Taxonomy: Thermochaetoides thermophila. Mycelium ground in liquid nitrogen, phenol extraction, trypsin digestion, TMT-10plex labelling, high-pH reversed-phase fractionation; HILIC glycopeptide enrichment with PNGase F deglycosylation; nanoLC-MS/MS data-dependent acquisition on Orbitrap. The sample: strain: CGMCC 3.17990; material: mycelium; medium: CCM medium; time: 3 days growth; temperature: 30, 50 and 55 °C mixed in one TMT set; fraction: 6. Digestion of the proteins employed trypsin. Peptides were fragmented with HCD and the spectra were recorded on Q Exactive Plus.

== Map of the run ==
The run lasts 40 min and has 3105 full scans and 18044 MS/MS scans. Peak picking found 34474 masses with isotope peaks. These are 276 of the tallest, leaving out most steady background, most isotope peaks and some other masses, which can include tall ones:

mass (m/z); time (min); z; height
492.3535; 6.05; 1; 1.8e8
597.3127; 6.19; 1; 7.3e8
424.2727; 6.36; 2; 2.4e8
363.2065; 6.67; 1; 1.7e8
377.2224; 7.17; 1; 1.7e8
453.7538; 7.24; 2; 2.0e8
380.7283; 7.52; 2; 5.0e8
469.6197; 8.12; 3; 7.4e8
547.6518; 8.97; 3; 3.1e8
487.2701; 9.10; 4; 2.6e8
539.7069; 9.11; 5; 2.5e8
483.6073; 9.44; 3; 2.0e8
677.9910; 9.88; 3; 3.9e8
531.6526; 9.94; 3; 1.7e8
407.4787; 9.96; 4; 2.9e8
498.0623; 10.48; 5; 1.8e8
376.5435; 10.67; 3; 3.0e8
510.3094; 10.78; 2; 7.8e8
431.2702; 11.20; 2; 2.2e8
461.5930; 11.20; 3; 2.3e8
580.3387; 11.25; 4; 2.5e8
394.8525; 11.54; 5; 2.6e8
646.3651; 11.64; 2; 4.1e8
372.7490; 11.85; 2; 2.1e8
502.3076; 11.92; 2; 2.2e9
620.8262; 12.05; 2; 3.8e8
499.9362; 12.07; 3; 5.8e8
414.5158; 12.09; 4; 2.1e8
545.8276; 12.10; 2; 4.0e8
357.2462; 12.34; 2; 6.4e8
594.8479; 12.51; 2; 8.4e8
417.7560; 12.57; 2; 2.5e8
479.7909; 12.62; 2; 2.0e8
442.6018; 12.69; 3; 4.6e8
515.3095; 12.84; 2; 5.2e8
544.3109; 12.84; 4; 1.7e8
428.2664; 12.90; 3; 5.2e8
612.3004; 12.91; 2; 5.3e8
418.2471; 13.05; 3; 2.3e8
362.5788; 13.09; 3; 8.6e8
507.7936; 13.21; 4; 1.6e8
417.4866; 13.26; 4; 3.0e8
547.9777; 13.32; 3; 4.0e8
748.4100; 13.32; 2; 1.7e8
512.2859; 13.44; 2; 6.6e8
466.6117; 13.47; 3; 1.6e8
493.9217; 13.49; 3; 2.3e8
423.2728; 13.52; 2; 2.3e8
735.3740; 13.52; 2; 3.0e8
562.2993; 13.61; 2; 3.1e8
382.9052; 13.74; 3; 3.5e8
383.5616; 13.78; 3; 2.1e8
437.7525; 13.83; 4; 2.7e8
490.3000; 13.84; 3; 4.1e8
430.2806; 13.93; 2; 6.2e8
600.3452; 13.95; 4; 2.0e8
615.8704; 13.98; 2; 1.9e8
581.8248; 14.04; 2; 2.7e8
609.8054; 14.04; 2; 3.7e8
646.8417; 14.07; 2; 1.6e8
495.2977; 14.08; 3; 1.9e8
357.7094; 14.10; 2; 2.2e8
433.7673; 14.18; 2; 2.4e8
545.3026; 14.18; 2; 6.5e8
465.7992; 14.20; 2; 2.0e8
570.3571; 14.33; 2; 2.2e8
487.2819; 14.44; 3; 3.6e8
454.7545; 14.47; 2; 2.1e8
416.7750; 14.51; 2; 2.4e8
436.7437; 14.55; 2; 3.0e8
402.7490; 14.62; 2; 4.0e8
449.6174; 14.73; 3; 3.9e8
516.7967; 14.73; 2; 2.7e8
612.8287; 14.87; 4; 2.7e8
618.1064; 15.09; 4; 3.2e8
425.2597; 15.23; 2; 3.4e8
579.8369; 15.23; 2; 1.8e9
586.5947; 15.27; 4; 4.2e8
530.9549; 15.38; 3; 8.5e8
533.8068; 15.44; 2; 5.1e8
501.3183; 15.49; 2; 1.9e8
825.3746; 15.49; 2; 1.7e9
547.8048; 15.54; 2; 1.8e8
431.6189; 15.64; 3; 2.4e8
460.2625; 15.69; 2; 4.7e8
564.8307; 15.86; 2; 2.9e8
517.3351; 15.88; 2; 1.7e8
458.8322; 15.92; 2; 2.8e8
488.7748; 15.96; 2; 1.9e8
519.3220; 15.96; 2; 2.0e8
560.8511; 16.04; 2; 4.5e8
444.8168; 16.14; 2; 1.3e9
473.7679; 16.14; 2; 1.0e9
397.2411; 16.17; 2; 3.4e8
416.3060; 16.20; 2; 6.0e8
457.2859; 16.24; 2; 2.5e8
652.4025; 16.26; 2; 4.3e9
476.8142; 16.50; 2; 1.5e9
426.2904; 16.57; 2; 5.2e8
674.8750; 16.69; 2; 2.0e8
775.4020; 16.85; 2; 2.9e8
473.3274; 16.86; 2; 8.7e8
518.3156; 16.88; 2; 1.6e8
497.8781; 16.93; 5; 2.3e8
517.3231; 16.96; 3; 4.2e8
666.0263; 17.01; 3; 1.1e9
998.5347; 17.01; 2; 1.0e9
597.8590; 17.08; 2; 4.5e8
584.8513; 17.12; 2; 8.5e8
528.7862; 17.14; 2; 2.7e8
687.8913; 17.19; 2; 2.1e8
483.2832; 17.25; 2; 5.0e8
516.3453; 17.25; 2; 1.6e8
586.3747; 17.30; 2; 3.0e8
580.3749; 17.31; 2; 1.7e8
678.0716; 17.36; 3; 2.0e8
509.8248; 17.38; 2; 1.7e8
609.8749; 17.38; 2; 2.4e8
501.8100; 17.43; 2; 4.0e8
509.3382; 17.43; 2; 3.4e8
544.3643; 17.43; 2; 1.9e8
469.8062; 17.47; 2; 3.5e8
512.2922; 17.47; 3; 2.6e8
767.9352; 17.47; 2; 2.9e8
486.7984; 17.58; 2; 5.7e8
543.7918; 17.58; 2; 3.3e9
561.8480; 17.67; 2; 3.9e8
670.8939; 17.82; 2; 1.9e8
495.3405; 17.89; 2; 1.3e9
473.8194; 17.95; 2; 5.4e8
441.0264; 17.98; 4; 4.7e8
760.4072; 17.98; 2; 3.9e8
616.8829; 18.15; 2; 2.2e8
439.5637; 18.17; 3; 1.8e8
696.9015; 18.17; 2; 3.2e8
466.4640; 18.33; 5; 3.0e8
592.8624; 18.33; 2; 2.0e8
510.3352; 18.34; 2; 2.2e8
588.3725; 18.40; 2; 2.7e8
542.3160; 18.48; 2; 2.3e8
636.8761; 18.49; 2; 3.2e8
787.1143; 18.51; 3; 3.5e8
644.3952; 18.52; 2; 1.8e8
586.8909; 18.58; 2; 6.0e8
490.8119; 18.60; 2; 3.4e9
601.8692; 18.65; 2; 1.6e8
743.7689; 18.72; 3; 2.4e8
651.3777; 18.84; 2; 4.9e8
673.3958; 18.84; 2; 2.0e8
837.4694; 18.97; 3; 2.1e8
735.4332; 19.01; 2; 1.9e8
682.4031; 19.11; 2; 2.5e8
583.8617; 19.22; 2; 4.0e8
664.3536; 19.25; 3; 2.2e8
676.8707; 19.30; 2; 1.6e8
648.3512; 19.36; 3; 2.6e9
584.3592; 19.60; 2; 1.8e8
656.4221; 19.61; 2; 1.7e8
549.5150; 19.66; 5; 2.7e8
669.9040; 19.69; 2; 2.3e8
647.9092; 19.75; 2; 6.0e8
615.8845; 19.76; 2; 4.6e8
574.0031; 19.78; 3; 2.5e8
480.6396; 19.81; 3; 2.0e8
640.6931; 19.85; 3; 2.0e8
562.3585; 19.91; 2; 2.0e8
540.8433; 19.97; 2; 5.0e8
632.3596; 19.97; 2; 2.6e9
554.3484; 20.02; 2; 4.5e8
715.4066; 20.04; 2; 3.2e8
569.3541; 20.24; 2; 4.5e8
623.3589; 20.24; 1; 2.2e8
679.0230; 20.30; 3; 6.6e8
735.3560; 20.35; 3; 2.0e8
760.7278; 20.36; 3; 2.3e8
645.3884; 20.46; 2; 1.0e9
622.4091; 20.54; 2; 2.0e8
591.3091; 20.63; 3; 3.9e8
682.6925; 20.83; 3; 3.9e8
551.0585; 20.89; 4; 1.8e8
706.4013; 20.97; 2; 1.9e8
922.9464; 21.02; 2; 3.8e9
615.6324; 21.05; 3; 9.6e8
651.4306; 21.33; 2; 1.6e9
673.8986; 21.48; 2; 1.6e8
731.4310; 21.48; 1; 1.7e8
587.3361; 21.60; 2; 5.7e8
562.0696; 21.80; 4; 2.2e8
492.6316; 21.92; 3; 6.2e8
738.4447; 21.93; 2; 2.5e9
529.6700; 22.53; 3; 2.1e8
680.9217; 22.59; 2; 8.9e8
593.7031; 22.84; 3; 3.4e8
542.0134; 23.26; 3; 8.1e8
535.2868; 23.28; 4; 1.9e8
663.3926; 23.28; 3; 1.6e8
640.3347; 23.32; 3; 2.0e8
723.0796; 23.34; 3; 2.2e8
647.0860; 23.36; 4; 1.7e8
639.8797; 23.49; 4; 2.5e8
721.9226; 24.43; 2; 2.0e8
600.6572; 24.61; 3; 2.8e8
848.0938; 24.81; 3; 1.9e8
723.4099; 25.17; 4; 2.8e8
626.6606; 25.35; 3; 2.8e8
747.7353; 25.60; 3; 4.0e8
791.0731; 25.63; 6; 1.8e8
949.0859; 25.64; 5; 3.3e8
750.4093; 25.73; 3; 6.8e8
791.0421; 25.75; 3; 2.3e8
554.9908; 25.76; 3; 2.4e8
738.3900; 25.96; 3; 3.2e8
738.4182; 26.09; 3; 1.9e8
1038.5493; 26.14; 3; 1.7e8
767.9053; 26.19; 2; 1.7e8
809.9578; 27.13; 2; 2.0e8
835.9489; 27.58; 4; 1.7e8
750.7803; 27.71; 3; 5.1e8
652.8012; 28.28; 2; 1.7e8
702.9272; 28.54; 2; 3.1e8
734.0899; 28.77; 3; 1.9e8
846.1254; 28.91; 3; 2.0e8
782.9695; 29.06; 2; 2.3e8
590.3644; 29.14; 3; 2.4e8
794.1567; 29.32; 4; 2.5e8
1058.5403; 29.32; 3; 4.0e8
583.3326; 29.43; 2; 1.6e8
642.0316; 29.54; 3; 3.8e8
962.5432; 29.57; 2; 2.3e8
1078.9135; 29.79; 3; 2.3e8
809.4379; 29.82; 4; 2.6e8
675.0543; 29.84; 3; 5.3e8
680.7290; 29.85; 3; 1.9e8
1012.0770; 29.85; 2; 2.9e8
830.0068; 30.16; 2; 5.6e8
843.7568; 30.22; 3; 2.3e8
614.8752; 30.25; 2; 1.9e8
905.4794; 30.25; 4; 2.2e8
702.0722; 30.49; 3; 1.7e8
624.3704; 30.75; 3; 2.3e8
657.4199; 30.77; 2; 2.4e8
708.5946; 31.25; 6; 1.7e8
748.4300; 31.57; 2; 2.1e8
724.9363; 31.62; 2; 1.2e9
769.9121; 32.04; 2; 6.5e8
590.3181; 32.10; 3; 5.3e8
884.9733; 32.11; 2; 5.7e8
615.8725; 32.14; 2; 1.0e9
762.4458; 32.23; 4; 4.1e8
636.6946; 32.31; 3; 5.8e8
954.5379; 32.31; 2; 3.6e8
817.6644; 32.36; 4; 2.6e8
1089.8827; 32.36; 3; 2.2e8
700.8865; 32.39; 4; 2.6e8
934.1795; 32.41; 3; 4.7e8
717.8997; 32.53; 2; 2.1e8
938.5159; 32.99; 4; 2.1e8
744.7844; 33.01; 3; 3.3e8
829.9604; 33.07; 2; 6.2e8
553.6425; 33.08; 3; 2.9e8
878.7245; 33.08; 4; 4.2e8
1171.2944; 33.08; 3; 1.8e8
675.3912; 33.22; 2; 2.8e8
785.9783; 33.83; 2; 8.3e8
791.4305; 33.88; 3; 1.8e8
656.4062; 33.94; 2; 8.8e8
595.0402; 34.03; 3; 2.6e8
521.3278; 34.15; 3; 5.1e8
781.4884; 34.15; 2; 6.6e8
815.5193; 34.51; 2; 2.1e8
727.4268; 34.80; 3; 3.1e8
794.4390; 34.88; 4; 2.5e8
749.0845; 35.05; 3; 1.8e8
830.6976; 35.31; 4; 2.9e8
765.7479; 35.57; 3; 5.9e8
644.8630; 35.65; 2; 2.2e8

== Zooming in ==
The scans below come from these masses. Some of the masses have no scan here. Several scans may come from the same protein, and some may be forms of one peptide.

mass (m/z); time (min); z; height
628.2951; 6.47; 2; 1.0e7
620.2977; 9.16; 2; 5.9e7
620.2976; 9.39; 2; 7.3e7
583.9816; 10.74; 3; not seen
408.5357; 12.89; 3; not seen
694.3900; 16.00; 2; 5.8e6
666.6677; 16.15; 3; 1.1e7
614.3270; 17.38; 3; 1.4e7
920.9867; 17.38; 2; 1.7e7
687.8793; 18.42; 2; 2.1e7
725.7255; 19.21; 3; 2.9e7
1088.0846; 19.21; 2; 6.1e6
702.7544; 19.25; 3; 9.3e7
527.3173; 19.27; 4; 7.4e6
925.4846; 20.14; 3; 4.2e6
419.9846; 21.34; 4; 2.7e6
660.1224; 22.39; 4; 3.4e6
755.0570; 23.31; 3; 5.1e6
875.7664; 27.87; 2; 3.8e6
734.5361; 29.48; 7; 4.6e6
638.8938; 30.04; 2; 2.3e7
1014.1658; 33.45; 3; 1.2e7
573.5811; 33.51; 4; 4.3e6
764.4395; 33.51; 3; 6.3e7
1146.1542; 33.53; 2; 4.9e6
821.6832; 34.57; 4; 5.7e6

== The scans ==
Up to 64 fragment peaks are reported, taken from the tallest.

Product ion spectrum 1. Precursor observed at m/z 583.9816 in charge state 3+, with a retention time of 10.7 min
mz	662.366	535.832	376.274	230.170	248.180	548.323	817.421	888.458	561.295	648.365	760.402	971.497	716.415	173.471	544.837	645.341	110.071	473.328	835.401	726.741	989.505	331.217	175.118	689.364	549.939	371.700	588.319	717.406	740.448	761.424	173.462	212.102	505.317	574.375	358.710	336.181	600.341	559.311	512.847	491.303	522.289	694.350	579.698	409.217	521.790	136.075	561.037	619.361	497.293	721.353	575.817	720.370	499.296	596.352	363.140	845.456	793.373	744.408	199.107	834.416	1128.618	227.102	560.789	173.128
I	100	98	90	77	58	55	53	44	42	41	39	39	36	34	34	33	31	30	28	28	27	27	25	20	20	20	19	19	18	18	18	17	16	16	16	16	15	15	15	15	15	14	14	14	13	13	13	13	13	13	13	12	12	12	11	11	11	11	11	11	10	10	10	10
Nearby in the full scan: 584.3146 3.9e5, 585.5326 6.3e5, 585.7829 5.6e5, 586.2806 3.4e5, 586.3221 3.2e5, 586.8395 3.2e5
Ranking: {"(+229.16)-TQETAGATVNGDK(+229.16)": "confident, 99%"}
From: HTH La-type RNA-binding domain-containing protein (CTHT_0009940, G0S0G5, Chaetomium thermophilum)
Annotated peaks:
230.17 whole tag
331.22 b1
376.27 y1
491.30 y2
522.29 y9-H2O++
548.32 y3
588.32 b3
645.34 y4-NH3
662.37 y4
689.36 b4
744.41 y5-NH3
760.40 b5
817.42 b6
845.46 y6-NH3
888.46 b7
971.50 b8-H2O
989.51 b8

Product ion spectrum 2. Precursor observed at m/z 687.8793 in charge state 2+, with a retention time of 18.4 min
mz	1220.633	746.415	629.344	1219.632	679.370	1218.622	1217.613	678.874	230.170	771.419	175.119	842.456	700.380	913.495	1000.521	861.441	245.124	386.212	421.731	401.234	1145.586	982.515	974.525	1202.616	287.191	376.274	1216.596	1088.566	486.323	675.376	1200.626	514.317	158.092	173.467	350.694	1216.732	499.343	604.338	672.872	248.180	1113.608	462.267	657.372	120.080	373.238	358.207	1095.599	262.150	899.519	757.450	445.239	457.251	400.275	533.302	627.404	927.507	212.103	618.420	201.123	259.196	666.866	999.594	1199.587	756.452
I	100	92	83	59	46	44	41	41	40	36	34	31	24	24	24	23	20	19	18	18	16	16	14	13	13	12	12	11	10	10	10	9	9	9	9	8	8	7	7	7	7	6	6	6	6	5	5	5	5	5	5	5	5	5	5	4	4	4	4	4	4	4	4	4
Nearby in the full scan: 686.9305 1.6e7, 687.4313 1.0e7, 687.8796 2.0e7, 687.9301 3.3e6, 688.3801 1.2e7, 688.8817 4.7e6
Ranking: {"(+229.16)-GNLN(+0.98)AAAASLSR": "confident, 99%"}
From: Putative transporter protein (CTHT_0019260, G0S312, Chaetomium thermophilum)
Annotated peaks:
158.09 y1-NH3
175.12 y1
201.12 internal SL
230.17 whole tag
245.12 y2-NH3
259.20 a1
262.15 y2
287.19 b1
358.21 y3-NH3
373.24 a2
401.23 b2
445.24 y4-NH3
462.27 y4
486.32 a3
514.32 b3
533.30 y5
604.34 y6
629.34 b4
657.37 y7-H2O
675.38 y7
678.87 p-H2O++
679.37 p-NH3++
700.38 b5
746.42 y8
771.42 b6
842.46 b7
861.44 y9
913.50 b8
974.53 y10
982.52 b9-H2O
1000.52 b9
1088.57 y11
1095.60 b10-H2O
1113.61 b10

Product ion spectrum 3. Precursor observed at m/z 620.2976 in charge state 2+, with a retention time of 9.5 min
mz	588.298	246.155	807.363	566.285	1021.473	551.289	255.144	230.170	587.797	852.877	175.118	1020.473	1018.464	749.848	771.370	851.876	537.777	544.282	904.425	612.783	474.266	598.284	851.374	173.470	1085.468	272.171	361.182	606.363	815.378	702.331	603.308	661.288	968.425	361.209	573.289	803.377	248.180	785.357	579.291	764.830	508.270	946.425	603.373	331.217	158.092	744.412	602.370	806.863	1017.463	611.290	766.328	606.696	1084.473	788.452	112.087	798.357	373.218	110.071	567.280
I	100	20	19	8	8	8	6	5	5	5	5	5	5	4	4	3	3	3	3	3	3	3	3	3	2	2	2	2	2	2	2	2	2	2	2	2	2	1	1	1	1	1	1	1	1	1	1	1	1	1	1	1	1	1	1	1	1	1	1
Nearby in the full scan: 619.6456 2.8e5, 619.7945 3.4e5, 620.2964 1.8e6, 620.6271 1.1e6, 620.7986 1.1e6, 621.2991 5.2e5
Ranking: {"(+229.16)-MM(+15.99)EETTPR": "probable, 85%"}
From: Putative transporter protein (CTHT_0019260, G0S312, Chaetomium thermophilum)
Annotated peaks:
112.09 Imm-R-NH3
158.09 y1-NH3
175.12 y1
230.17 whole tag
255.14 y2-NH3
272.17 y2
361.21 b1
373.22 y3
474.27 y4
573.29 b3-CH4SO
588.30 p-CH4SO++
603.31 y5
611.29 p-H2O++
702.33 b4-CH4SO
766.33 b4
803.38 b5-CH4SO
904.43 b6-CH4SO
968.43 b6

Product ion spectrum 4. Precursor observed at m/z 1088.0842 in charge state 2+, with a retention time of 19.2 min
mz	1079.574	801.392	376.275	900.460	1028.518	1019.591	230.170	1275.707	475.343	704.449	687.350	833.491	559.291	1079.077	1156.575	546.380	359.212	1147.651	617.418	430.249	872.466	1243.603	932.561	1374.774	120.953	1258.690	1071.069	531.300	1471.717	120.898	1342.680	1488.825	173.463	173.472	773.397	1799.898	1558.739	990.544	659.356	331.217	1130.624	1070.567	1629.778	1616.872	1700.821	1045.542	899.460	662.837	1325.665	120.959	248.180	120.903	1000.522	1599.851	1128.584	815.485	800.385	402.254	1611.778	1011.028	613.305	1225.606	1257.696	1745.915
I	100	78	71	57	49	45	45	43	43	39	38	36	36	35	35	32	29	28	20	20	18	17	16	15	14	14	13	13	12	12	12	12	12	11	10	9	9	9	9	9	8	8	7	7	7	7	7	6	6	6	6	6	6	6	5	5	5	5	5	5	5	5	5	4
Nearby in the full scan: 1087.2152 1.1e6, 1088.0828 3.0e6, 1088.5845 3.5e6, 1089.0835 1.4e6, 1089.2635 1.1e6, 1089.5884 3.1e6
Ranking: {"(+229.16)-EAEQNVQQSVESAAVK(+229.16)": "confident, 99%"}
From: HTH La-type RNA-binding domain-containing protein (CTHT_0009940, G0S0G5, Chaetomium thermophilum)
Annotated peaks:
230.17 whole tag
331.22 a1
359.21 b1
376.28 y1
402.25 a2
430.25 b2
475.34 y2
531.30 a3
546.38 y3
559.29 b3
617.42 y4
659.36 a4
687.35 b4
704.45 y5
773.40 a5
801.39 b5
815.49 y6-H2O
833.49 y6
872.47 a6
900.46 b6
932.56 y7
1000.52 a7
1019.59 y8
1028.52 b7
1079.08 p-H2O++
1079.57 p-NH3++
1128.58 a8
1130.62 y9-NH3
1147.65 y9
1156.58 b8
1225.61 b9-H2O
1243.60 b9
1257.70 y10-H2O
1258.69 y10-NH3
1275.71 y10
1342.68 b10
1374.77 y11
1471.72 b11
1488.83 y12
1558.74 b12
1599.85 y13-NH3
1611.78 b13-H2O
1616.87 y13
1629.78 b13
1700.82 b14
1745.92 y14
1799.90 b15

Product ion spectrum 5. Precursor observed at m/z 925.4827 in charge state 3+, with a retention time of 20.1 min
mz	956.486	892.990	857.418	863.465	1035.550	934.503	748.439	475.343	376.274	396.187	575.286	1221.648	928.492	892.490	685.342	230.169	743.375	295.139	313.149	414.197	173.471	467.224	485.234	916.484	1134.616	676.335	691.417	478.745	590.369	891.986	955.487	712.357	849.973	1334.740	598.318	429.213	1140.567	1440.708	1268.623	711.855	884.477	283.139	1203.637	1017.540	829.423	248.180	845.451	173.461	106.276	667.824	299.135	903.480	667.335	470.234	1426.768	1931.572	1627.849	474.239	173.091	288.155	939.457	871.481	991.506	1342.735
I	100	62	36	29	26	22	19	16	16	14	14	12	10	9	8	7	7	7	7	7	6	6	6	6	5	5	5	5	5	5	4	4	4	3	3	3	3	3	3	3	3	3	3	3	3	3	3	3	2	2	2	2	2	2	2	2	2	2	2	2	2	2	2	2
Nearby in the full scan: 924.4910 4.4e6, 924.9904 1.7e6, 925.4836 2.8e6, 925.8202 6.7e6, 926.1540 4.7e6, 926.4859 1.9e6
Ranking: {"(+229.16)-DETPANVPSQTAISVTAN(+0.98)GTDVK(+229.16)": "confident, 99%"}
From: HTH La-type RNA-binding domain-containing protein (CTHT_0009940, G0S0G5, Chaetomium thermophilum)
Annotated peaks:
173.09 internal TA
230.17 whole tag
283.14 internal PAN
288.16 internal SVT
295.14 internal PSQ-H2O
313.15 internal PSQ
376.27 y1
414.20 internal PSQT
474.24 b2
475.34 y2
485.23 internal PSQTA
575.29 b3
590.37 y3
598.32 internal PSQTAI
691.42 y4
743.38 b5
748.44 y5
829.42 a6
845.45 y6-H2O
857.42 b6
863.47 y6
916.48 y7-H2O
928.49 a7
934.50 y7
939.46 b7-NH3
956.49 b7
1017.54 y8-H2O
1035.55 y8
1134.62 y9
1140.57 b9
1203.64 y10-H2O
1221.65 y10
1268.62 b10
1334.74 y11
1440.71 b12

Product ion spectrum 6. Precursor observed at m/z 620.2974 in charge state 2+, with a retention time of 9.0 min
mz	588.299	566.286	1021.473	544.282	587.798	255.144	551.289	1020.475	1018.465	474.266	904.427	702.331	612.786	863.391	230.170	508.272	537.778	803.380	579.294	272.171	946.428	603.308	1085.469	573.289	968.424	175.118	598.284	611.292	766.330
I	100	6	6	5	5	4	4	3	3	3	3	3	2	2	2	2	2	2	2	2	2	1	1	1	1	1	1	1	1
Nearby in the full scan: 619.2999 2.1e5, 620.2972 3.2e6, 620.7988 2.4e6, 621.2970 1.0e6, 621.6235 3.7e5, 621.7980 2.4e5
The same precursor as scan 3. A modification may sit on another residue here, which would move the fragments between the two sites. Shared peaks include that scan's b4, b6, y1, y2, y4 and y5.
Ranking: {"(+229.16)-M(+15.99)MEETTPR": "probable, 85%"}
From: Putative transporter protein (CTHT_0019260, G0S312, Chaetomium thermophilum)
Annotated peaks:
175.12 y1
230.17 whole tag
255.14 y2-NH3
272.17 y2
474.27 y4
573.29 b3-CH4SO
588.30 p-CH4SO++
603.31 y5
611.29 p-H2O++
702.33 b4-CH4SO
766.33 b4
803.38 b5-CH4SO
863.39 y7
904.43 b6-CH4SO
968.42 b6

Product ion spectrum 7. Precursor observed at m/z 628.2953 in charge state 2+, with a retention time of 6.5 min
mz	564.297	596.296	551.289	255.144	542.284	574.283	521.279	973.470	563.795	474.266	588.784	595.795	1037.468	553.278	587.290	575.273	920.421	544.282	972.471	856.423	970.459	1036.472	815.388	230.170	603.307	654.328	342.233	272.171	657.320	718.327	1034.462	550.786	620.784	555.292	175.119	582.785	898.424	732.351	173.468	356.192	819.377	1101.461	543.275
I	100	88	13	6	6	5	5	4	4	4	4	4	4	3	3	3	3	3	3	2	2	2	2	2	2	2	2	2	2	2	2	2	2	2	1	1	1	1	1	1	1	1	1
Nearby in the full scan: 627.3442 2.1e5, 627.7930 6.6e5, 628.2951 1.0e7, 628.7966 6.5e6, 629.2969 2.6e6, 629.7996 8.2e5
Against scan 3, the neutral mass is about 16.00 Da heavier. Shared peaks include that scan's y1, y2, y4 and y5.
Ranking: {"(+229.16)-M(+15.99)M(+15.99)EETTPR": "probable, 90%"}
From: Putative transporter protein (CTHT_0019260, G0S312, Chaetomium thermophilum)
Annotated peaks:
175.12 y1
230.17 whole tag
255.14 y2-NH3
272.17 y2
356.19 y3-NH3
474.27 y4
596.30 p-CH4SO++
603.31 y5
718.33 b4-CH4SO
732.35 y6
815.39 y7-CH4SO
819.38 b5-CH4SO
920.42 b6-CH4SO

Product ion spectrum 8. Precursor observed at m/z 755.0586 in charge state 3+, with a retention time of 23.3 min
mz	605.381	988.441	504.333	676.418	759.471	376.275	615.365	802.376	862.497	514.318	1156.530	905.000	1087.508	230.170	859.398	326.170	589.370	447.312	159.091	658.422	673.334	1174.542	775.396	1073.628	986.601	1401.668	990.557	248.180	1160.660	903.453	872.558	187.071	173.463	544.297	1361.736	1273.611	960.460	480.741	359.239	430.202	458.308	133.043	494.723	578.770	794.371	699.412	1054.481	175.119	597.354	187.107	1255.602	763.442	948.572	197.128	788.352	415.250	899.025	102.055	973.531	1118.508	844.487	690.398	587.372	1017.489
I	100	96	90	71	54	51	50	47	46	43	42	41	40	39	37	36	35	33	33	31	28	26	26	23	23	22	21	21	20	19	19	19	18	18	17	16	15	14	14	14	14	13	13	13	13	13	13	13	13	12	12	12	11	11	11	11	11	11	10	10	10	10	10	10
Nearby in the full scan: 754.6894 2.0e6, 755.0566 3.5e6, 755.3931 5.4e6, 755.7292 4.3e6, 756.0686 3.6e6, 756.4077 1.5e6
Ranking: {"(+229.16)-AGADEEGEVSVQWATGAK(+229.16)": "confident, 99%"}
From: DUF1772 domain-containing protein (CTHT_0056090, G0SC64, Chaetomium thermophilum)
Annotated peaks:
102.06 Imm-E
159.09 Imm-W
187.07 internal AD
187.11 internal VS
230.17 whole tag
376.28 y1
447.31 y2
504.33 y3
544.30 b4
587.37 y4-H2O
605.38 y4
673.33 b5
676.42 y5
802.38 b6
844.49 y6-H2O
859.40 b7
862.50 y6
973.53 y7-NH3
988.44 b8
990.56 y7
1087.51 b9
1156.53 b10-H2O
1174.54 b10
1255.60 b11-H2O
1273.61 b11
1401.67 b12

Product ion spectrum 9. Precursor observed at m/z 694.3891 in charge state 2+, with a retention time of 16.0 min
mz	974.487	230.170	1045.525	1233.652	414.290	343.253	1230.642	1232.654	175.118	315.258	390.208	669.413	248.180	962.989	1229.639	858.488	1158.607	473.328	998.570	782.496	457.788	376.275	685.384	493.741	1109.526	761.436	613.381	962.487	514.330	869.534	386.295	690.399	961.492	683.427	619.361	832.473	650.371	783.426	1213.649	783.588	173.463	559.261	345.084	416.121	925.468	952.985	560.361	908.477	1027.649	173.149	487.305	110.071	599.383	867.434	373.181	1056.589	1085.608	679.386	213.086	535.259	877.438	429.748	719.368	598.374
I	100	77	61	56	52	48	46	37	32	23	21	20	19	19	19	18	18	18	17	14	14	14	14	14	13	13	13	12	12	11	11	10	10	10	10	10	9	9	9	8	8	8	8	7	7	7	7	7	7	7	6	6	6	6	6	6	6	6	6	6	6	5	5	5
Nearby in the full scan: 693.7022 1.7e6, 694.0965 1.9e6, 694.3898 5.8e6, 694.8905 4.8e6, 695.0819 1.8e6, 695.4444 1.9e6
Ranking: {"(+229.16)-LAPSALSESQR": "confident, 99%"}
From: RING-type E3 ubiquitin transferase (CTHT_0057820, G0SCN1, Chaetomium thermophilum)
Annotated peaks:
175.12 y1
230.17 whole tag
315.26 a1
343.25 b1
373.18 y3-NH3
386.30 a2
390.21 y3
414.29 b2
598.37 b4
669.41 b5
685.38 p-H2O++
719.37 y6
782.50 b6
869.53 b7
877.44 y8
974.49 y9
998.57 b8
1045.53 y10
1085.61 b9
1213.65 b10
Looks chimeric with: (+229.16)-TK(+229.16)PELPTPAAGGEK(+229.16) [z=3] - y1 376.28, y4 619.36, y5 690.40, y6 761.44, y7 858.49, b5 1027.65, y9 1056.59

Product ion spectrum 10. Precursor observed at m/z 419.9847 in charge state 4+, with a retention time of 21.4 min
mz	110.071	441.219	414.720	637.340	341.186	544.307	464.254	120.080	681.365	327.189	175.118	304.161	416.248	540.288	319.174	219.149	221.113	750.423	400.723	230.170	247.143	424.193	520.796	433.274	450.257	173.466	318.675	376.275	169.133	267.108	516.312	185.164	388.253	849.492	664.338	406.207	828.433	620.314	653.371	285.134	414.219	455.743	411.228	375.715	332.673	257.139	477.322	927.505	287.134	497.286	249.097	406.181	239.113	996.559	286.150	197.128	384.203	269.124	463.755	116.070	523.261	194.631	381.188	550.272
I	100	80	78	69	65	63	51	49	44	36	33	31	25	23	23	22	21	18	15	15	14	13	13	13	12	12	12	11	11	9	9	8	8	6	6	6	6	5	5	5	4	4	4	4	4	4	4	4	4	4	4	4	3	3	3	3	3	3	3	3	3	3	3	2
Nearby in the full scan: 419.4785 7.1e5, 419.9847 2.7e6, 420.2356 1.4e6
Ranking: {"(+229.16)-WQHFVLPVHER": "confident, 99%"}
From: HTH La-type RNA-binding domain-containing protein (CTHT_0009940, G0S0G5, Chaetomium thermophilum)
Annotated peaks:
110.07 Imm-H
120.08 Imm-F
169.13 internal PV-CO
175.12 y1
197.13 internal PV
219.15 internal FV-CO
221.11 y3++
230.17 whole tag
239.11 internal HE-CO
247.14 internal FV
249.10 internal HE-H2O
257.14 internal HF-CO
267.11 internal HE
285.13 internal HF
286.15 y2-H2O
287.13 y2-NH3
304.16 y2
319.17 y5++
332.67 b3-NH3++
341.19 b3++
375.72 y6++
384.20 internal HFV
388.25 a1
406.21 b4-NH3++
414.72 b4++
416.25 b1
424.19 y3-NH3
441.22 y3
455.74 b5-NH3++
464.25 b5++
497.29 internal HFVL
516.31 a2
520.80 b6++
523.26 y4-NH3
540.29 y4
544.31 b2
620.31 y5-NH3
637.34 y5
653.37 a3
664.34 b3-NH3
681.37 b3
750.42 y6
828.43 b4
849.49 y7
927.51 b5
996.56 y8

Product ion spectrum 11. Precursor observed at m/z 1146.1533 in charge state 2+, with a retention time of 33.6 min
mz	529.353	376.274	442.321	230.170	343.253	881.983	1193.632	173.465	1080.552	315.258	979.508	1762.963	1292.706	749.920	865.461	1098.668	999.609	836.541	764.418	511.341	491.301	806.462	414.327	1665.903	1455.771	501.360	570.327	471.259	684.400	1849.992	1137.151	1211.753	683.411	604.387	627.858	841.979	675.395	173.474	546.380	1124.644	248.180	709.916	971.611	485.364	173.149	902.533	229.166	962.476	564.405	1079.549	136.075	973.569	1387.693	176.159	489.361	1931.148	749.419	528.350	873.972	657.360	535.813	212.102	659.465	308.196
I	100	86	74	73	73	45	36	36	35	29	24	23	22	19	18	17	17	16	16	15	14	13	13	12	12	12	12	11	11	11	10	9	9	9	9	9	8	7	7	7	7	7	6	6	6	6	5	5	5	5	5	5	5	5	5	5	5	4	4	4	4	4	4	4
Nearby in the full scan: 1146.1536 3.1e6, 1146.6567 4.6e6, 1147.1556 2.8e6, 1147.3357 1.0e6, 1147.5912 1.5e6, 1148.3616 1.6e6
Ranking: {"(+229.16)-LVSPPLYVLTNTC(+57.02)LDK(+229.16)": "confident, 99%"}
From: Eukaryotic translation initiation factor 2 subunit alpha (CTHT_0032740, G0S597, Chaetomium thermophilum)
Annotated peaks:
136.08 Imm-Y
230.17 whole tag
308.20 internal PPL
315.26 a1
343.25 b1
376.27 y1
414.33 a2
442.32 b2
471.26 internal PPLY
491.30 y2
501.36 a3
511.34 b3-H2O
529.35 b3
570.33 internal PPLYV
604.39 y3
683.41 internal PPLYVL
764.42 y4
836.54 b6
865.46 y5
881.98 y13++
962.48 y6-NH3
971.61 a7
979.51 y6
999.61 b7
1080.55 y7
1098.67 b8
1137.15 p-H2O++
1193.63 y8
1211.75 b9
1292.71 y9
1455.77 y10
1665.90 y12
1762.96 y13
1849.99 y14

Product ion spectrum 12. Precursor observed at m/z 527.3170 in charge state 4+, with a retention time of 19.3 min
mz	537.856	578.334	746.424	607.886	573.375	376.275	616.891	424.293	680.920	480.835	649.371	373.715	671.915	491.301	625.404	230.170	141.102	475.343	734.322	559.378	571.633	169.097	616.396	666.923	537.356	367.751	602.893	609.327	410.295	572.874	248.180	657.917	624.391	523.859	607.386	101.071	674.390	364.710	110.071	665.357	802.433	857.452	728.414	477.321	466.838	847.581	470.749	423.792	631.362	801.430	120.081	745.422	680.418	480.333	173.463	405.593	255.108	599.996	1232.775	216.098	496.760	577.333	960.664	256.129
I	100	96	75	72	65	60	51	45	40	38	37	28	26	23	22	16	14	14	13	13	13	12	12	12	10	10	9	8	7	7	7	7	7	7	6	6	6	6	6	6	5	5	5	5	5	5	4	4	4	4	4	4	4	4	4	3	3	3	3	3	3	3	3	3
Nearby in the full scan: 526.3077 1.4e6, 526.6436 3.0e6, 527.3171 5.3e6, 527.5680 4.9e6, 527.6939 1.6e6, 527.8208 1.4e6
Ranking: {"(+229.16)-K(+229.16)FIINASQPASDK(+229.16)": "confident, 99%"}
From: 60S ribosomal protein L22-like protein (CTHT_0052850, G0SDS8, Chaetomium thermophilum)
Annotated peaks:
101.07 Imm-Q
120.08 Imm-F
141.10 internal PA-CO
169.10 internal PA
216.10 internal SQ
230.17 whole tag
256.13 internal PAS
364.71 y5-H2O++
367.75 b2++
373.72 y5++
376.28 y1
424.29 b3++
480.84 b4++
491.30 y2
537.86 b5++
573.38 b6++
578.33 y3
607.89 b7-H2O++
616.89 b7++
631.36 y4-H2O
649.37 y4
671.92 b8-H2O++
680.92 b8++
728.41 y5-H2O
746.42 y5
847.58 b3
857.45 y6-NH3
960.66 b4
1232.78 b7

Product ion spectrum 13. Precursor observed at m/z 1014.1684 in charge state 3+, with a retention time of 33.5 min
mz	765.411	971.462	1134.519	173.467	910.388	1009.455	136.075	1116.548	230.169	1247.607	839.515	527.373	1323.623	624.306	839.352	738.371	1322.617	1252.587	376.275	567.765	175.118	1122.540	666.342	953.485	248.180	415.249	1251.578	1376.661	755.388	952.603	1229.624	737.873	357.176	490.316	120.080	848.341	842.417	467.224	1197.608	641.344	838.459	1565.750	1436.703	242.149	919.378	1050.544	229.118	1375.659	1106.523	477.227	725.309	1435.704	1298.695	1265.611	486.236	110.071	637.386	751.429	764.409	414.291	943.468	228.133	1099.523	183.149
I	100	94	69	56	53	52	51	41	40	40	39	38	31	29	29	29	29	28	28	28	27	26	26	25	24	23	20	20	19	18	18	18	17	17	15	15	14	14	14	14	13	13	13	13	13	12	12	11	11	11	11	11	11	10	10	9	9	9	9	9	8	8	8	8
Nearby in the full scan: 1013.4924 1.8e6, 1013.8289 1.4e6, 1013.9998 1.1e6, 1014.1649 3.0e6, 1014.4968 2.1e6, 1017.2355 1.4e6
Ranking: {"(+229.16)-GQPENSEYIQVELAEIVANEEYER picked at isotope +2": "confident, 99%"}
From: Putative transporter protein (CTHT_0019260, G0S312, Chaetomium thermophilum)
Annotated peaks:
136.08 Imm-Y
175.12 y1
228.13 internal QV
229.12 internal VE
230.17 whole tag
242.15 internal IQ
357.18 internal QVE
415.25 b2
467.22 y3
641.34 b4
725.31 y5
755.39 b5
839.35 y6
842.42 b6
910.39 y7
943.47 a7
971.46 b7
1009.46 y8
1106.52 a8
1122.54 y9
1134.52 b8
1247.61 b9
1251.58 y10
1252.59 y10 M+1
1322.62 y11
1323.62 y11 M+1
1375.66 b10
1376.66 b10 M+1
1435.70 y12
1436.70 y12 M+1

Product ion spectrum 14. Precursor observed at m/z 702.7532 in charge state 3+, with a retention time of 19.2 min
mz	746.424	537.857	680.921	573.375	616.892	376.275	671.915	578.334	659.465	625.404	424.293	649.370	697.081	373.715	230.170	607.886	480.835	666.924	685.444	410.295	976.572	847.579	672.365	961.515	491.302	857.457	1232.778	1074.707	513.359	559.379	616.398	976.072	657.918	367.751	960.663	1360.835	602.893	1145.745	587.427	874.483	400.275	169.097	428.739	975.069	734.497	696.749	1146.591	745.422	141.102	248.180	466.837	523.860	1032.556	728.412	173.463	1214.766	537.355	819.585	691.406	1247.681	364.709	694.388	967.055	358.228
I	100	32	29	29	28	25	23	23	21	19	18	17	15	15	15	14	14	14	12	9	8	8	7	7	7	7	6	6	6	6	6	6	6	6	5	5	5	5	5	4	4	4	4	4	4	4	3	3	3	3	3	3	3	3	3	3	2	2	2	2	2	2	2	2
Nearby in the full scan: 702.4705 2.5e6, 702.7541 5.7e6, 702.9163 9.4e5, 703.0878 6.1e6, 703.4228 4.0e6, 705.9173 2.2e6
The same neutral mass as scan 12, at another charge and at about the same time. The peaks in common include that scan's b7++, b8++, y1, y2, y3, y4, y5 and y5++.
Ranking: {"(+229.16)-K(+229.16)FIINASQPASDK(+229.16)": "confident, 99%"}
From: 60S ribosomal protein L22-like protein (CTHT_0052850, G0SDS8, Chaetomium thermophilum)
Annotated peaks:
141.10 internal PA-CO
169.10 internal PA
230.17 whole tag
364.71 y5-H2O++
367.75 b2++
373.72 y5++
376.28 y1
424.29 b3++
428.74 y6-H2O++
480.84 b4++
491.30 y2
537.86 b5++
573.38 b6++
578.33 y3
587.43 b1
607.89 b7-H2O++
616.89 b7++
649.37 y4
671.92 b8-H2O++
680.92 b8++
696.75 p-H2O+++
697.08 p-NH3+++
728.41 y5-H2O
734.50 b2
746.42 y5
819.59 a3
847.58 b3
857.46 y6-NH3
874.48 y6
960.66 b4
961.52 y7
1032.56 y8
1074.71 b5
1145.75 b6
1146.59 y9
1214.77 b7-H2O
1232.78 b7
1360.84 b8

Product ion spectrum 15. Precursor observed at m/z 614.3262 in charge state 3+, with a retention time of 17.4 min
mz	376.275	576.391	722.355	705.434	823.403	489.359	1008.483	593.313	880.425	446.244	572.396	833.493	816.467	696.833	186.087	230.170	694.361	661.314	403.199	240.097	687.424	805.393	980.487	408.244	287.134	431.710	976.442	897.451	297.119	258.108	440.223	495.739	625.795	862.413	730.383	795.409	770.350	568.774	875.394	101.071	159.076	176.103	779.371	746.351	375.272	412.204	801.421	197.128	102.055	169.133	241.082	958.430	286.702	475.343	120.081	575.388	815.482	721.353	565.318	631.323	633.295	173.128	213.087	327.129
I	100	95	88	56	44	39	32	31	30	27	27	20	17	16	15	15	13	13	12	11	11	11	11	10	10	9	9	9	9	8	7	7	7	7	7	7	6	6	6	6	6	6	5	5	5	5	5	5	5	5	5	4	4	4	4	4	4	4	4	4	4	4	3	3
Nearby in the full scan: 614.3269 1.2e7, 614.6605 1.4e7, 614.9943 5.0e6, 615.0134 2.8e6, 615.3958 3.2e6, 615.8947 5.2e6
Ranking: {"(+229.16)-TDFETGQQESIK(+229.16)": "confident, 99%"}
From: Nucleoporin POM152 (POM152, G0SB44, Chaetomium thermophilum)
Annotated peaks:
101.07 Imm-Q
102.06 Imm-E
120.08 Imm-F
159.08 internal TG
186.09 internal GQ
230.17 whole tag
240.10 internal QE-H2O
258.11 internal QE
287.13 internal TGQ
376.28 y1
408.24 y5-H2O++
446.24 b2
489.36 y2
565.32 a3
576.39 y3
593.31 b3
687.42 y4-H2O
694.36 a4
705.43 y4
722.36 b4
795.41 a5
805.39 b5-H2O
815.48 y5-H2O
816.47 y5-NH3
823.40 b5
833.49 y5
862.41 b6-H2O
880.43 b6
980.49 a7
1008.48 b7

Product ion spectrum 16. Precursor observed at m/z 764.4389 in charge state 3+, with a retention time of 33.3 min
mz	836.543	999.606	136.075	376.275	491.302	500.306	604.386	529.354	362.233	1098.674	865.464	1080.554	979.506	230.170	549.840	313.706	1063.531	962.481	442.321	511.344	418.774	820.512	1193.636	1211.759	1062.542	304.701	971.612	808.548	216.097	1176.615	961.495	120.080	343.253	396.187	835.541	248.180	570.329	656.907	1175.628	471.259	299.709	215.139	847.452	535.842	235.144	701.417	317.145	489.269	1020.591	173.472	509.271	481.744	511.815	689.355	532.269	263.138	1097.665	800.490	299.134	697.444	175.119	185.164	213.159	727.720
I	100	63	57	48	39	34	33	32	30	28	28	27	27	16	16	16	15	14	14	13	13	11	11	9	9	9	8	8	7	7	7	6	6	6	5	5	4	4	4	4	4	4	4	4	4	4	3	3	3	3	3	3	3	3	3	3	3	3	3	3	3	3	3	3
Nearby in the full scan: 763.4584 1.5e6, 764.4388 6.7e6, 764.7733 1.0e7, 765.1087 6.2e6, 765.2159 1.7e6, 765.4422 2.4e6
The same neutral mass as scan 11, in a different charge state and at about the same time. Recurring here: that scan's b9, y1, y2, y3, y5, y6, y7 and y8.
Ranking: {"(+229.16)-LVSPPLYVLTNTC(+57.02)LDK(+229.16)": "confident, 99%"}
From: Eukaryotic translation initiation factor 2 subunit alpha (CTHT_0032740, G0S597, Chaetomium thermophilum)
Annotated peaks:
136.08 Imm-Y
185.16 internal VL-CO
213.16 internal VL
215.14 internal LT
216.10 internal TN
230.17 whole tag
235.14 internal YV-CO
263.14 internal YV
299.13 internal TNT-H2O
317.15 internal TNT
343.25 b1
376.28 y1
442.32 b2
471.26 internal PPLY
481.74 y6-NH3++
491.30 y2
511.34 b3-H2O
529.35 b3
532.27 y7-NH3++
570.33 internal PPLYV
604.39 y3
808.55 a6
836.54 b6
847.45 y5-H2O
865.46 y5
961.50 y6-H2O
962.48 y6-NH3
971.61 a7
979.51 y6
999.61 b7
1062.54 y7-H2O
1063.53 y7-NH3
1080.55 y7
1098.67 b8
1175.63 y8-H2O
1176.62 y8-NH3
1193.64 y8
1211.76 b9

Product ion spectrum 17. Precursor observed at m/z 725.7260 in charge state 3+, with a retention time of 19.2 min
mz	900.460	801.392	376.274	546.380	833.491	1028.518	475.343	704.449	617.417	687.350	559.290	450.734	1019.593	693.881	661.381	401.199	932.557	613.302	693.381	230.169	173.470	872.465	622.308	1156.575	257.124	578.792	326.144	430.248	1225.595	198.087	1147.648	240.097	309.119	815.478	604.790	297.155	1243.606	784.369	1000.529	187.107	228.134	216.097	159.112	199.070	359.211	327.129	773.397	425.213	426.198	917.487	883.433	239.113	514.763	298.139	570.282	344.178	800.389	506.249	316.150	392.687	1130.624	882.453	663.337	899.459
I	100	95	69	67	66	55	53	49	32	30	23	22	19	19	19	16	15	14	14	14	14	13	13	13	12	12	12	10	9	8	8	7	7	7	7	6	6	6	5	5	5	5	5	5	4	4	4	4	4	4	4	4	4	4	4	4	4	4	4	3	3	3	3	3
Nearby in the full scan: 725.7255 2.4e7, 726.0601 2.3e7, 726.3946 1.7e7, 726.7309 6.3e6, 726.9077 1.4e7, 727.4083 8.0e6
Same neutral mass as scan 4, in a different charge state and at about the same time. Recurring here: that scan's y2, y3, y4, y5, y6, y7, y8 and y9.
Ranking: {"(+229.16)-EAEQNVQQSVESAAVK(+229.16)": "confident, 99%"}
From: HTH La-type RNA-binding domain-containing protein (CTHT_0009940, G0S0G5, Chaetomium thermophilum)
Annotated peaks:
159.11 internal SV-CO
187.11 internal SV
198.09 internal QS-H2O
216.10 internal QS
228.13 internal VQ
230.17 whole tag
257.12 internal QQ
298.14 internal SVE-H2O
316.15 internal SVE
359.21 b1
376.27 y1
430.25 b2
475.34 y2
546.38 y3
559.29 b3
617.42 y4
687.35 b4
704.45 y5
773.40 a5
784.37 b5-NH3
801.39 b5
815.48 y6-H2O
833.49 y6
872.47 a6
882.45 b6-H2O
883.43 b6-NH3
900.46 b6
932.56 y7
1000.53 a7
1019.59 y8
1028.52 b7
1130.62 y9-NH3
1147.65 y9
1156.58 b8
1225.60 b9-H2O
1243.61 b9

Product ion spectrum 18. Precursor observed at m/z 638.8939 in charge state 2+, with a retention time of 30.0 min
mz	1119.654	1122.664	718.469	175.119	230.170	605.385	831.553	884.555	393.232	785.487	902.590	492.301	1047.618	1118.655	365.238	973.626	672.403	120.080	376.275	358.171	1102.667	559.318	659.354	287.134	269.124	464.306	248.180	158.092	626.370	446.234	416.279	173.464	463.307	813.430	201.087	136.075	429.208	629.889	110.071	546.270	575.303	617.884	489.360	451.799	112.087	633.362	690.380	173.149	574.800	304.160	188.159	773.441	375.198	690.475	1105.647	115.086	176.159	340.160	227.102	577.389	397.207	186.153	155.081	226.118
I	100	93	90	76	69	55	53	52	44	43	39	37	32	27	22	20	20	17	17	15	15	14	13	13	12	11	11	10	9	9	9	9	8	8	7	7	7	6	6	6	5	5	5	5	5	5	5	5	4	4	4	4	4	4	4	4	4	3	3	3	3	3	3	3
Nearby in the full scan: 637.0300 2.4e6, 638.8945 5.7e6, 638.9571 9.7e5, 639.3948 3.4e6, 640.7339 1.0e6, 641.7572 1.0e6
Ranking: {"(+229.16)-YVLLLAAER": "confident, 99%"}
From: Dienelactone hydrolase domain-containing protein (CTHT_0051420, G0SDD7, Chaetomium thermophilum)
Annotated peaks:
112.09 Imm-R-NH3
136.08 Imm-Y
158.09 y1-NH3
175.12 y1
201.09 internal AE
230.17 whole tag
287.13 y2-NH3
304.16 y2
358.17 y3-NH3
365.24 a1
375.20 y3
393.23 b1
429.21 y4-NH3
446.23 y4
464.31 a2
492.30 b2
559.32 y5
577.39 a3
605.39 b3
629.89 p-H2O++
672.40 y6
690.48 a4
718.47 b4
785.49 y7
831.55 b5
884.56 y8
902.59 b6
973.63 b7
1102.67 b8

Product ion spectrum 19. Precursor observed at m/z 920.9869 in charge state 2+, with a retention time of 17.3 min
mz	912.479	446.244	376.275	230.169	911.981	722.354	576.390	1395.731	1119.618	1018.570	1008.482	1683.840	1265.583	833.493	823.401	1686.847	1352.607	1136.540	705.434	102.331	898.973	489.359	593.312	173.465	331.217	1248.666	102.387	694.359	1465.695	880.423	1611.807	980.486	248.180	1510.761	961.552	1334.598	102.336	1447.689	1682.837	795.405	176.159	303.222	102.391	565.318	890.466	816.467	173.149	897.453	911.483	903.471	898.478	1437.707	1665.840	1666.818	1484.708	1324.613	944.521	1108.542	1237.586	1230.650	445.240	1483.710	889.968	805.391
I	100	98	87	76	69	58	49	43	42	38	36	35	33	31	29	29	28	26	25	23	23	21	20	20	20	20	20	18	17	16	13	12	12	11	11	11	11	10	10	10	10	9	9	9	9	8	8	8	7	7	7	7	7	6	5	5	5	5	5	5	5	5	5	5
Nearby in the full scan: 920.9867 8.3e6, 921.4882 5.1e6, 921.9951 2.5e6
Same neutral mass as scan 15, in a different charge state and at about the same time. Recurring here: scan 15's b5, b6, b7, y1, y2, y3, y4 and y5.
Ranking: {"(+229.16)-TDFETGQQESIK(+229.16)": "confident, 99%"}
From: Nucleoporin POM152 (POM152, G0SB44, Chaetomium thermophilum)
Annotated peaks:
230.17 whole tag
303.22 a1
331.22 b1
376.28 y1
446.24 b2
489.36 y2
565.32 a3
576.39 y3
593.31 b3
694.36 a4
705.43 y4
722.35 b4
795.41 a5
805.39 b5-H2O
816.47 y5-NH3
823.40 b5
833.49 y5
880.42 b6
911.98 p-H2O++
912.48 p-NH3++
944.52 y6-NH3
961.55 y6
980.49 a7
1008.48 b7
1018.57 y7
1108.54 a8
1119.62 y8
1136.54 b8
1230.65 y9-H2O
1237.59 a9
1248.67 y9
1265.58 b9
1324.61 a10
1334.60 b10-H2O
1352.61 b10
1395.73 y10
1437.71 a11
1447.69 b11-H2O
1465.70 b11
1510.76 y11

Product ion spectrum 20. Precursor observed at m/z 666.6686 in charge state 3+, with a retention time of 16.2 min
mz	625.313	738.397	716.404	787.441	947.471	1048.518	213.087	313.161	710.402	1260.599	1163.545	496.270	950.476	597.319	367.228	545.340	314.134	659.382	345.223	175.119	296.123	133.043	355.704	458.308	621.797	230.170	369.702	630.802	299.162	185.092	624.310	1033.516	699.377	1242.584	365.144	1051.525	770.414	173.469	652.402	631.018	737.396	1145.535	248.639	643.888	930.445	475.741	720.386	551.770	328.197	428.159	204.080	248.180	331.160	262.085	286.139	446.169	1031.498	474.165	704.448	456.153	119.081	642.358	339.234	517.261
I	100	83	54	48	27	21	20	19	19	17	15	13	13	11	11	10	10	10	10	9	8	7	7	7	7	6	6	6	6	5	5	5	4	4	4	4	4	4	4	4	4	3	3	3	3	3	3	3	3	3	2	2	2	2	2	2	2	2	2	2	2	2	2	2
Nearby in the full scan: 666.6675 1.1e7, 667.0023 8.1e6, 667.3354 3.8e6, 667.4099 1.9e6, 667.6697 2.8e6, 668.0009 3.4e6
Ranking: {"(+229.16)-HEEIPDTC(+57.02)AGNSIGLR": "confident, 99%"}
From: Nucleoporin POM152 (POM152, G0SB44, Chaetomium thermophilum)
Annotated peaks:
133.04 Imm-C(cam)
175.12 y1
185.09 internal PD-CO
213.09 internal PD
230.17 whole tag
248.64 b2++
262.09 internal TC(+57.02)
296.12 internal PDT-H2O
313.16 b3++
314.13 internal PDT
328.20 y3-NH3
339.23 a1
345.22 y3
367.23 b1
369.70 b4++
458.31 y4
474.17 internal PDTC(+57.02)
475.74 b6++
496.27 b2
517.26 b7-H2O++
545.34 y5
597.32 a3
621.80 y12-H2O++
625.31 b3
630.80 y12++
642.36 y6-NH3
659.38 y6
699.38 y7-NH3
710.40 a4
716.40 y7
720.39 b4-H2O
738.40 b4
770.41 y8-NH3
787.44 y8
930.45 y9-NH3
947.47 y9
950.48 b6
1031.50 y10-NH3
1033.52 b7-H2O
1048.52 y10
1051.53 b7
1145.54 y11-H2O
1163.55 y11
1242.58 y12-H2O
1260.60 y12

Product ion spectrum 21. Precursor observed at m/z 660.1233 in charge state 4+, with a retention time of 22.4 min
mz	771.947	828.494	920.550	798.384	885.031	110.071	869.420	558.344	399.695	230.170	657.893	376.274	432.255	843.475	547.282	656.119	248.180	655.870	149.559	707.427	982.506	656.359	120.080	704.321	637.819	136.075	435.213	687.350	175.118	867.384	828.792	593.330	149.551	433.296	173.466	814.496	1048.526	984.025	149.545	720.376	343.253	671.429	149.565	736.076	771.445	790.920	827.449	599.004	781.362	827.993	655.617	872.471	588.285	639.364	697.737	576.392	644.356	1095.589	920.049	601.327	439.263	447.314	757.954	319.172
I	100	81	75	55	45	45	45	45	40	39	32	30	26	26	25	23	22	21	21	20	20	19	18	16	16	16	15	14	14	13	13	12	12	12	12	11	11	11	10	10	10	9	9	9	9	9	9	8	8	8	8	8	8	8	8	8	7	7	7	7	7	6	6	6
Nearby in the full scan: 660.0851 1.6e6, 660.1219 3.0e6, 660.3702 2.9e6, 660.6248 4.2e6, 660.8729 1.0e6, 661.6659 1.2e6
Ranking: no confident match

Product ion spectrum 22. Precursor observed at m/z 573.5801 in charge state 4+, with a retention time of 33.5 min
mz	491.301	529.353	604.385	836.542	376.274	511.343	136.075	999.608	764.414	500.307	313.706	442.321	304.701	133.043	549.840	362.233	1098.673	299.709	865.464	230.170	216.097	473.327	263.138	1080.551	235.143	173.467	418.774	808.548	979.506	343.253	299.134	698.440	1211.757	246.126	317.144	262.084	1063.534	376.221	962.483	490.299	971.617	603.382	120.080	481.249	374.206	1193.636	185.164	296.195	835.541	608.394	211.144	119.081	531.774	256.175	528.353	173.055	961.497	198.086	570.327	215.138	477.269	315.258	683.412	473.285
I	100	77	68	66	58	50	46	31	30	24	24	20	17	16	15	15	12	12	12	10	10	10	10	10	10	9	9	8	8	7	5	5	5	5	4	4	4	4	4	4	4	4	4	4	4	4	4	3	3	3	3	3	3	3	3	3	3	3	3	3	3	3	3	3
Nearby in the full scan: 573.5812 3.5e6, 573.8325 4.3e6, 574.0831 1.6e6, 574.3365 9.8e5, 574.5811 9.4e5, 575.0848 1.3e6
The same neutral mass as scan 11, in a different charge state and at about the same time. The peaks in common include that scan's y1, y2, y3, y4, y5, y6, y7 and y8.
Ranking: {"(+229.16)-LVSPPLYVLTNTC(+57.02)LDK(+229.16)": "confident, 99%"}
From: Eukaryotic translation initiation factor 2 subunit alpha (CTHT_0032740, G0S597, Chaetomium thermophilum)
Annotated peaks:
133.04 Imm-C(cam)
136.08 Imm-Y
198.09 internal TN-H2O
211.14 internal PL
215.14 internal LT
216.10 internal TN
230.17 whole tag
235.14 internal YV-CO
262.08 internal TC(+57.02)
263.14 internal YV
299.13 internal TNT-H2O
315.26 a1
317.14 internal TNT
343.25 b1
374.21 internal PLY
376.22 internal LYV
376.27 y1
442.32 b2
477.27 internal YVLT
481.25 y6-H2O++
491.30 y2
511.34 b3-H2O
529.35 b3
531.77 y7-H2O++
570.33 internal PPLYV
604.39 y3
608.39 b4-H2O
683.41 internal PPLYVL
764.41 y4
808.55 a6
836.54 b6
865.46 y5
961.50 y6-H2O
962.48 y6-NH3
979.51 y6
999.61 b7
1063.53 y7-NH3
1080.55 y7
1098.67 b8
1193.64 y8
1211.76 b9

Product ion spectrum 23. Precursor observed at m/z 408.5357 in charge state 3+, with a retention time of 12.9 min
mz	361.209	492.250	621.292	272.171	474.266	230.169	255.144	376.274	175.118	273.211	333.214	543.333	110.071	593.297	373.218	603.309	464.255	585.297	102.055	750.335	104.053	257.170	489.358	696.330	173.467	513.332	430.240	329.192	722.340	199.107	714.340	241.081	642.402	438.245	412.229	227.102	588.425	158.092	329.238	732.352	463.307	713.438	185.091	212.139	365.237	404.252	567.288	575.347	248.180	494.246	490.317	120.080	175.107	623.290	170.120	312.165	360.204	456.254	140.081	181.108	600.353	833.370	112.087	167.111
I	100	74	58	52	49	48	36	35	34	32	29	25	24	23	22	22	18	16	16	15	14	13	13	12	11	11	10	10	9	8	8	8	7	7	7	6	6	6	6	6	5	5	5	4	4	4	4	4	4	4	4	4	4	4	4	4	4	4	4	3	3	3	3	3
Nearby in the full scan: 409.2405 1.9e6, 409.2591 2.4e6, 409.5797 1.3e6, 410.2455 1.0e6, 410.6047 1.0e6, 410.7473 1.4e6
Against scan 6, the neutral mass is about 15.99 Da lighter. Shared peaks include that scan's y1, y2, y4 and y5. Shifted by that mass: scan 6's b4 to 750.34.
Ranking: {"(+229.16)-MMEETTPR": "confident, 99%"}
From: Putative transporter protein (CTHT_0019260, G0S312, Chaetomium thermophilum)
Annotated peaks:
102.06 Imm-E
104.05 Imm-M
112.09 Imm-R-NH3
158.09 y1-NH3
175.12 y1
199.11 internal TP
230.17 whole tag
255.14 y2-NH3
272.17 y2
333.21 a1
361.21 b1
373.22 y3
456.25 y4-H2O
464.26 a2
474.27 y4
492.25 b2
585.30 y5-H2O
593.30 a3
603.31 y5
621.29 b3
714.34 y6-H2O
722.34 a4
732.35 y6
750.34 b4
833.37 b5-H2O

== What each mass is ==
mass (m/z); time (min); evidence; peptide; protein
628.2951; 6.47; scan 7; (+229.16)-M(+15.99)M(+15.99)EETTPR; Putative transporter protein (G0S312)
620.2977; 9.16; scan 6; (+229.16)-M(+15.99)MEETTPR; Putative transporter protein (G0S312)
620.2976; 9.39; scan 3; (+229.16)-MM(+15.99)EETTPR; Putative transporter protein (G0S312)
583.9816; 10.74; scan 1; (+229.16)-TQETAGATVNGDK(+229.16); HTH La-type RNA-binding domain-containing protein (G0S0G5)
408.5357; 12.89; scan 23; (+229.16)-MMEETTPR; Putative transporter protein (G0S312)
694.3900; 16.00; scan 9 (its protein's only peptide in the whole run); (+229.16)-LAPSALSESQR; RING-type E3 ubiquitin transferase (G0SCN1) (rests on one peptide)
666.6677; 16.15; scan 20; (+229.16)-HEEIPDTC(+57.02)AGNSIGLR; POM152
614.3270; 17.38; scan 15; (+229.16)-TDFETGQQESIK(+229.16); POM152
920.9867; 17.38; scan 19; (+229.16)-TDFETGQQESIK(+229.16); POM152
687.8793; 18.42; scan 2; (+229.16)-GNLN(+0.98)AAAASLSR; Putative transporter protein (G0S312)
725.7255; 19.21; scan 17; (+229.16)-EAEQNVQQSVESAAVK(+229.16); HTH La-type RNA-binding domain-containing protein (G0S0G5)
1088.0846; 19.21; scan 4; (+229.16)-EAEQNVQQSVESAAVK(+229.16); HTH La-type RNA-binding domain-containing protein (G0S0G5)
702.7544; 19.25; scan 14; (+229.16)-K(+229.16)FIINASQPASDK(+229.16); 60S ribosomal protein L22-like protein (G0SDS8)
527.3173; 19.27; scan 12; (+229.16)-K(+229.16)FIINASQPASDK(+229.16); 60S ribosomal protein L22-like protein (G0SDS8)
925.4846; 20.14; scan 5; (+229.16)-DETPANVPSQTAISVTAN(+0.98)GTDVK(+229.16); HTH La-type RNA-binding domain-containing protein (G0S0G5)
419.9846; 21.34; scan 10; (+229.16)-WQHFVLPVHER; HTH La-type RNA-binding domain-containing protein (G0S0G5)
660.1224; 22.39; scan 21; not assigned; -
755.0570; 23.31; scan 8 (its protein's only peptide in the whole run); (+229.16)-AGADEEGEVSVQWATGAK(+229.16); DUF1772 domain-containing protein (G0SC64) (rests on one peptide)
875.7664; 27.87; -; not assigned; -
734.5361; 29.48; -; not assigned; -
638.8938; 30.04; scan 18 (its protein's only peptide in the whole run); (+229.16)-YVLLLAAER; Dienelactone hydrolase domain-containing protein (G0SDD7) (rests on one peptide)
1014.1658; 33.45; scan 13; (+229.16)-GQPENSEYIQVELAEIVANEEYER picked at isotope +2; Putative transporter protein (G0S312)
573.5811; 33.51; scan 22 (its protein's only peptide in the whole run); (+229.16)-LVSPPLYVLTNTC(+57.02)LDK(+229.16); Eukaryotic translation initiation factor 2 subunit alpha (G0S597) (rests on one peptide)
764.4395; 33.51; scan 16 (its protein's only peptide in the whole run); (+229.16)-LVSPPLYVLTNTC(+57.02)LDK(+229.16); Eukaryotic translation initiation factor 2 subunit alpha (G0S597) (rests on one peptide)
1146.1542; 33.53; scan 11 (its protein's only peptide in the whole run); (+229.16)-LVSPPLYVLTNTC(+57.02)LDK(+229.16); Eukaryotic translation initiation factor 2 subunit alpha (G0S597) (rests on one peptide)
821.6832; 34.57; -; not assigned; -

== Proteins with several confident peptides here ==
- Scans 1, 4, 5, 10 and 17: 4 peptides of HTH La-type RNA-binding domain-containing protein (CTHT_0009940, G0S0G5, Chaetomium thermophilum). These scans cover residues 39-77, 220-232 and 730-740 of its 1051 residues.
- Scans 2, 3, 6, 7, 13 and 23: 3 peptides of Putative transporter protein (CTHT_0019260, G0S312, Chaetomium thermophilum). These scans cover residues 359-370, 373-396 and 641-648 of its 680 residues.
- Scans 15, 19 and 20: 2 peptides of Nucleoporin POM152 (POM152, G0SB44, Chaetomium thermophilum). These scans cover residues 236-247 and 568-583 of its 1270 residues.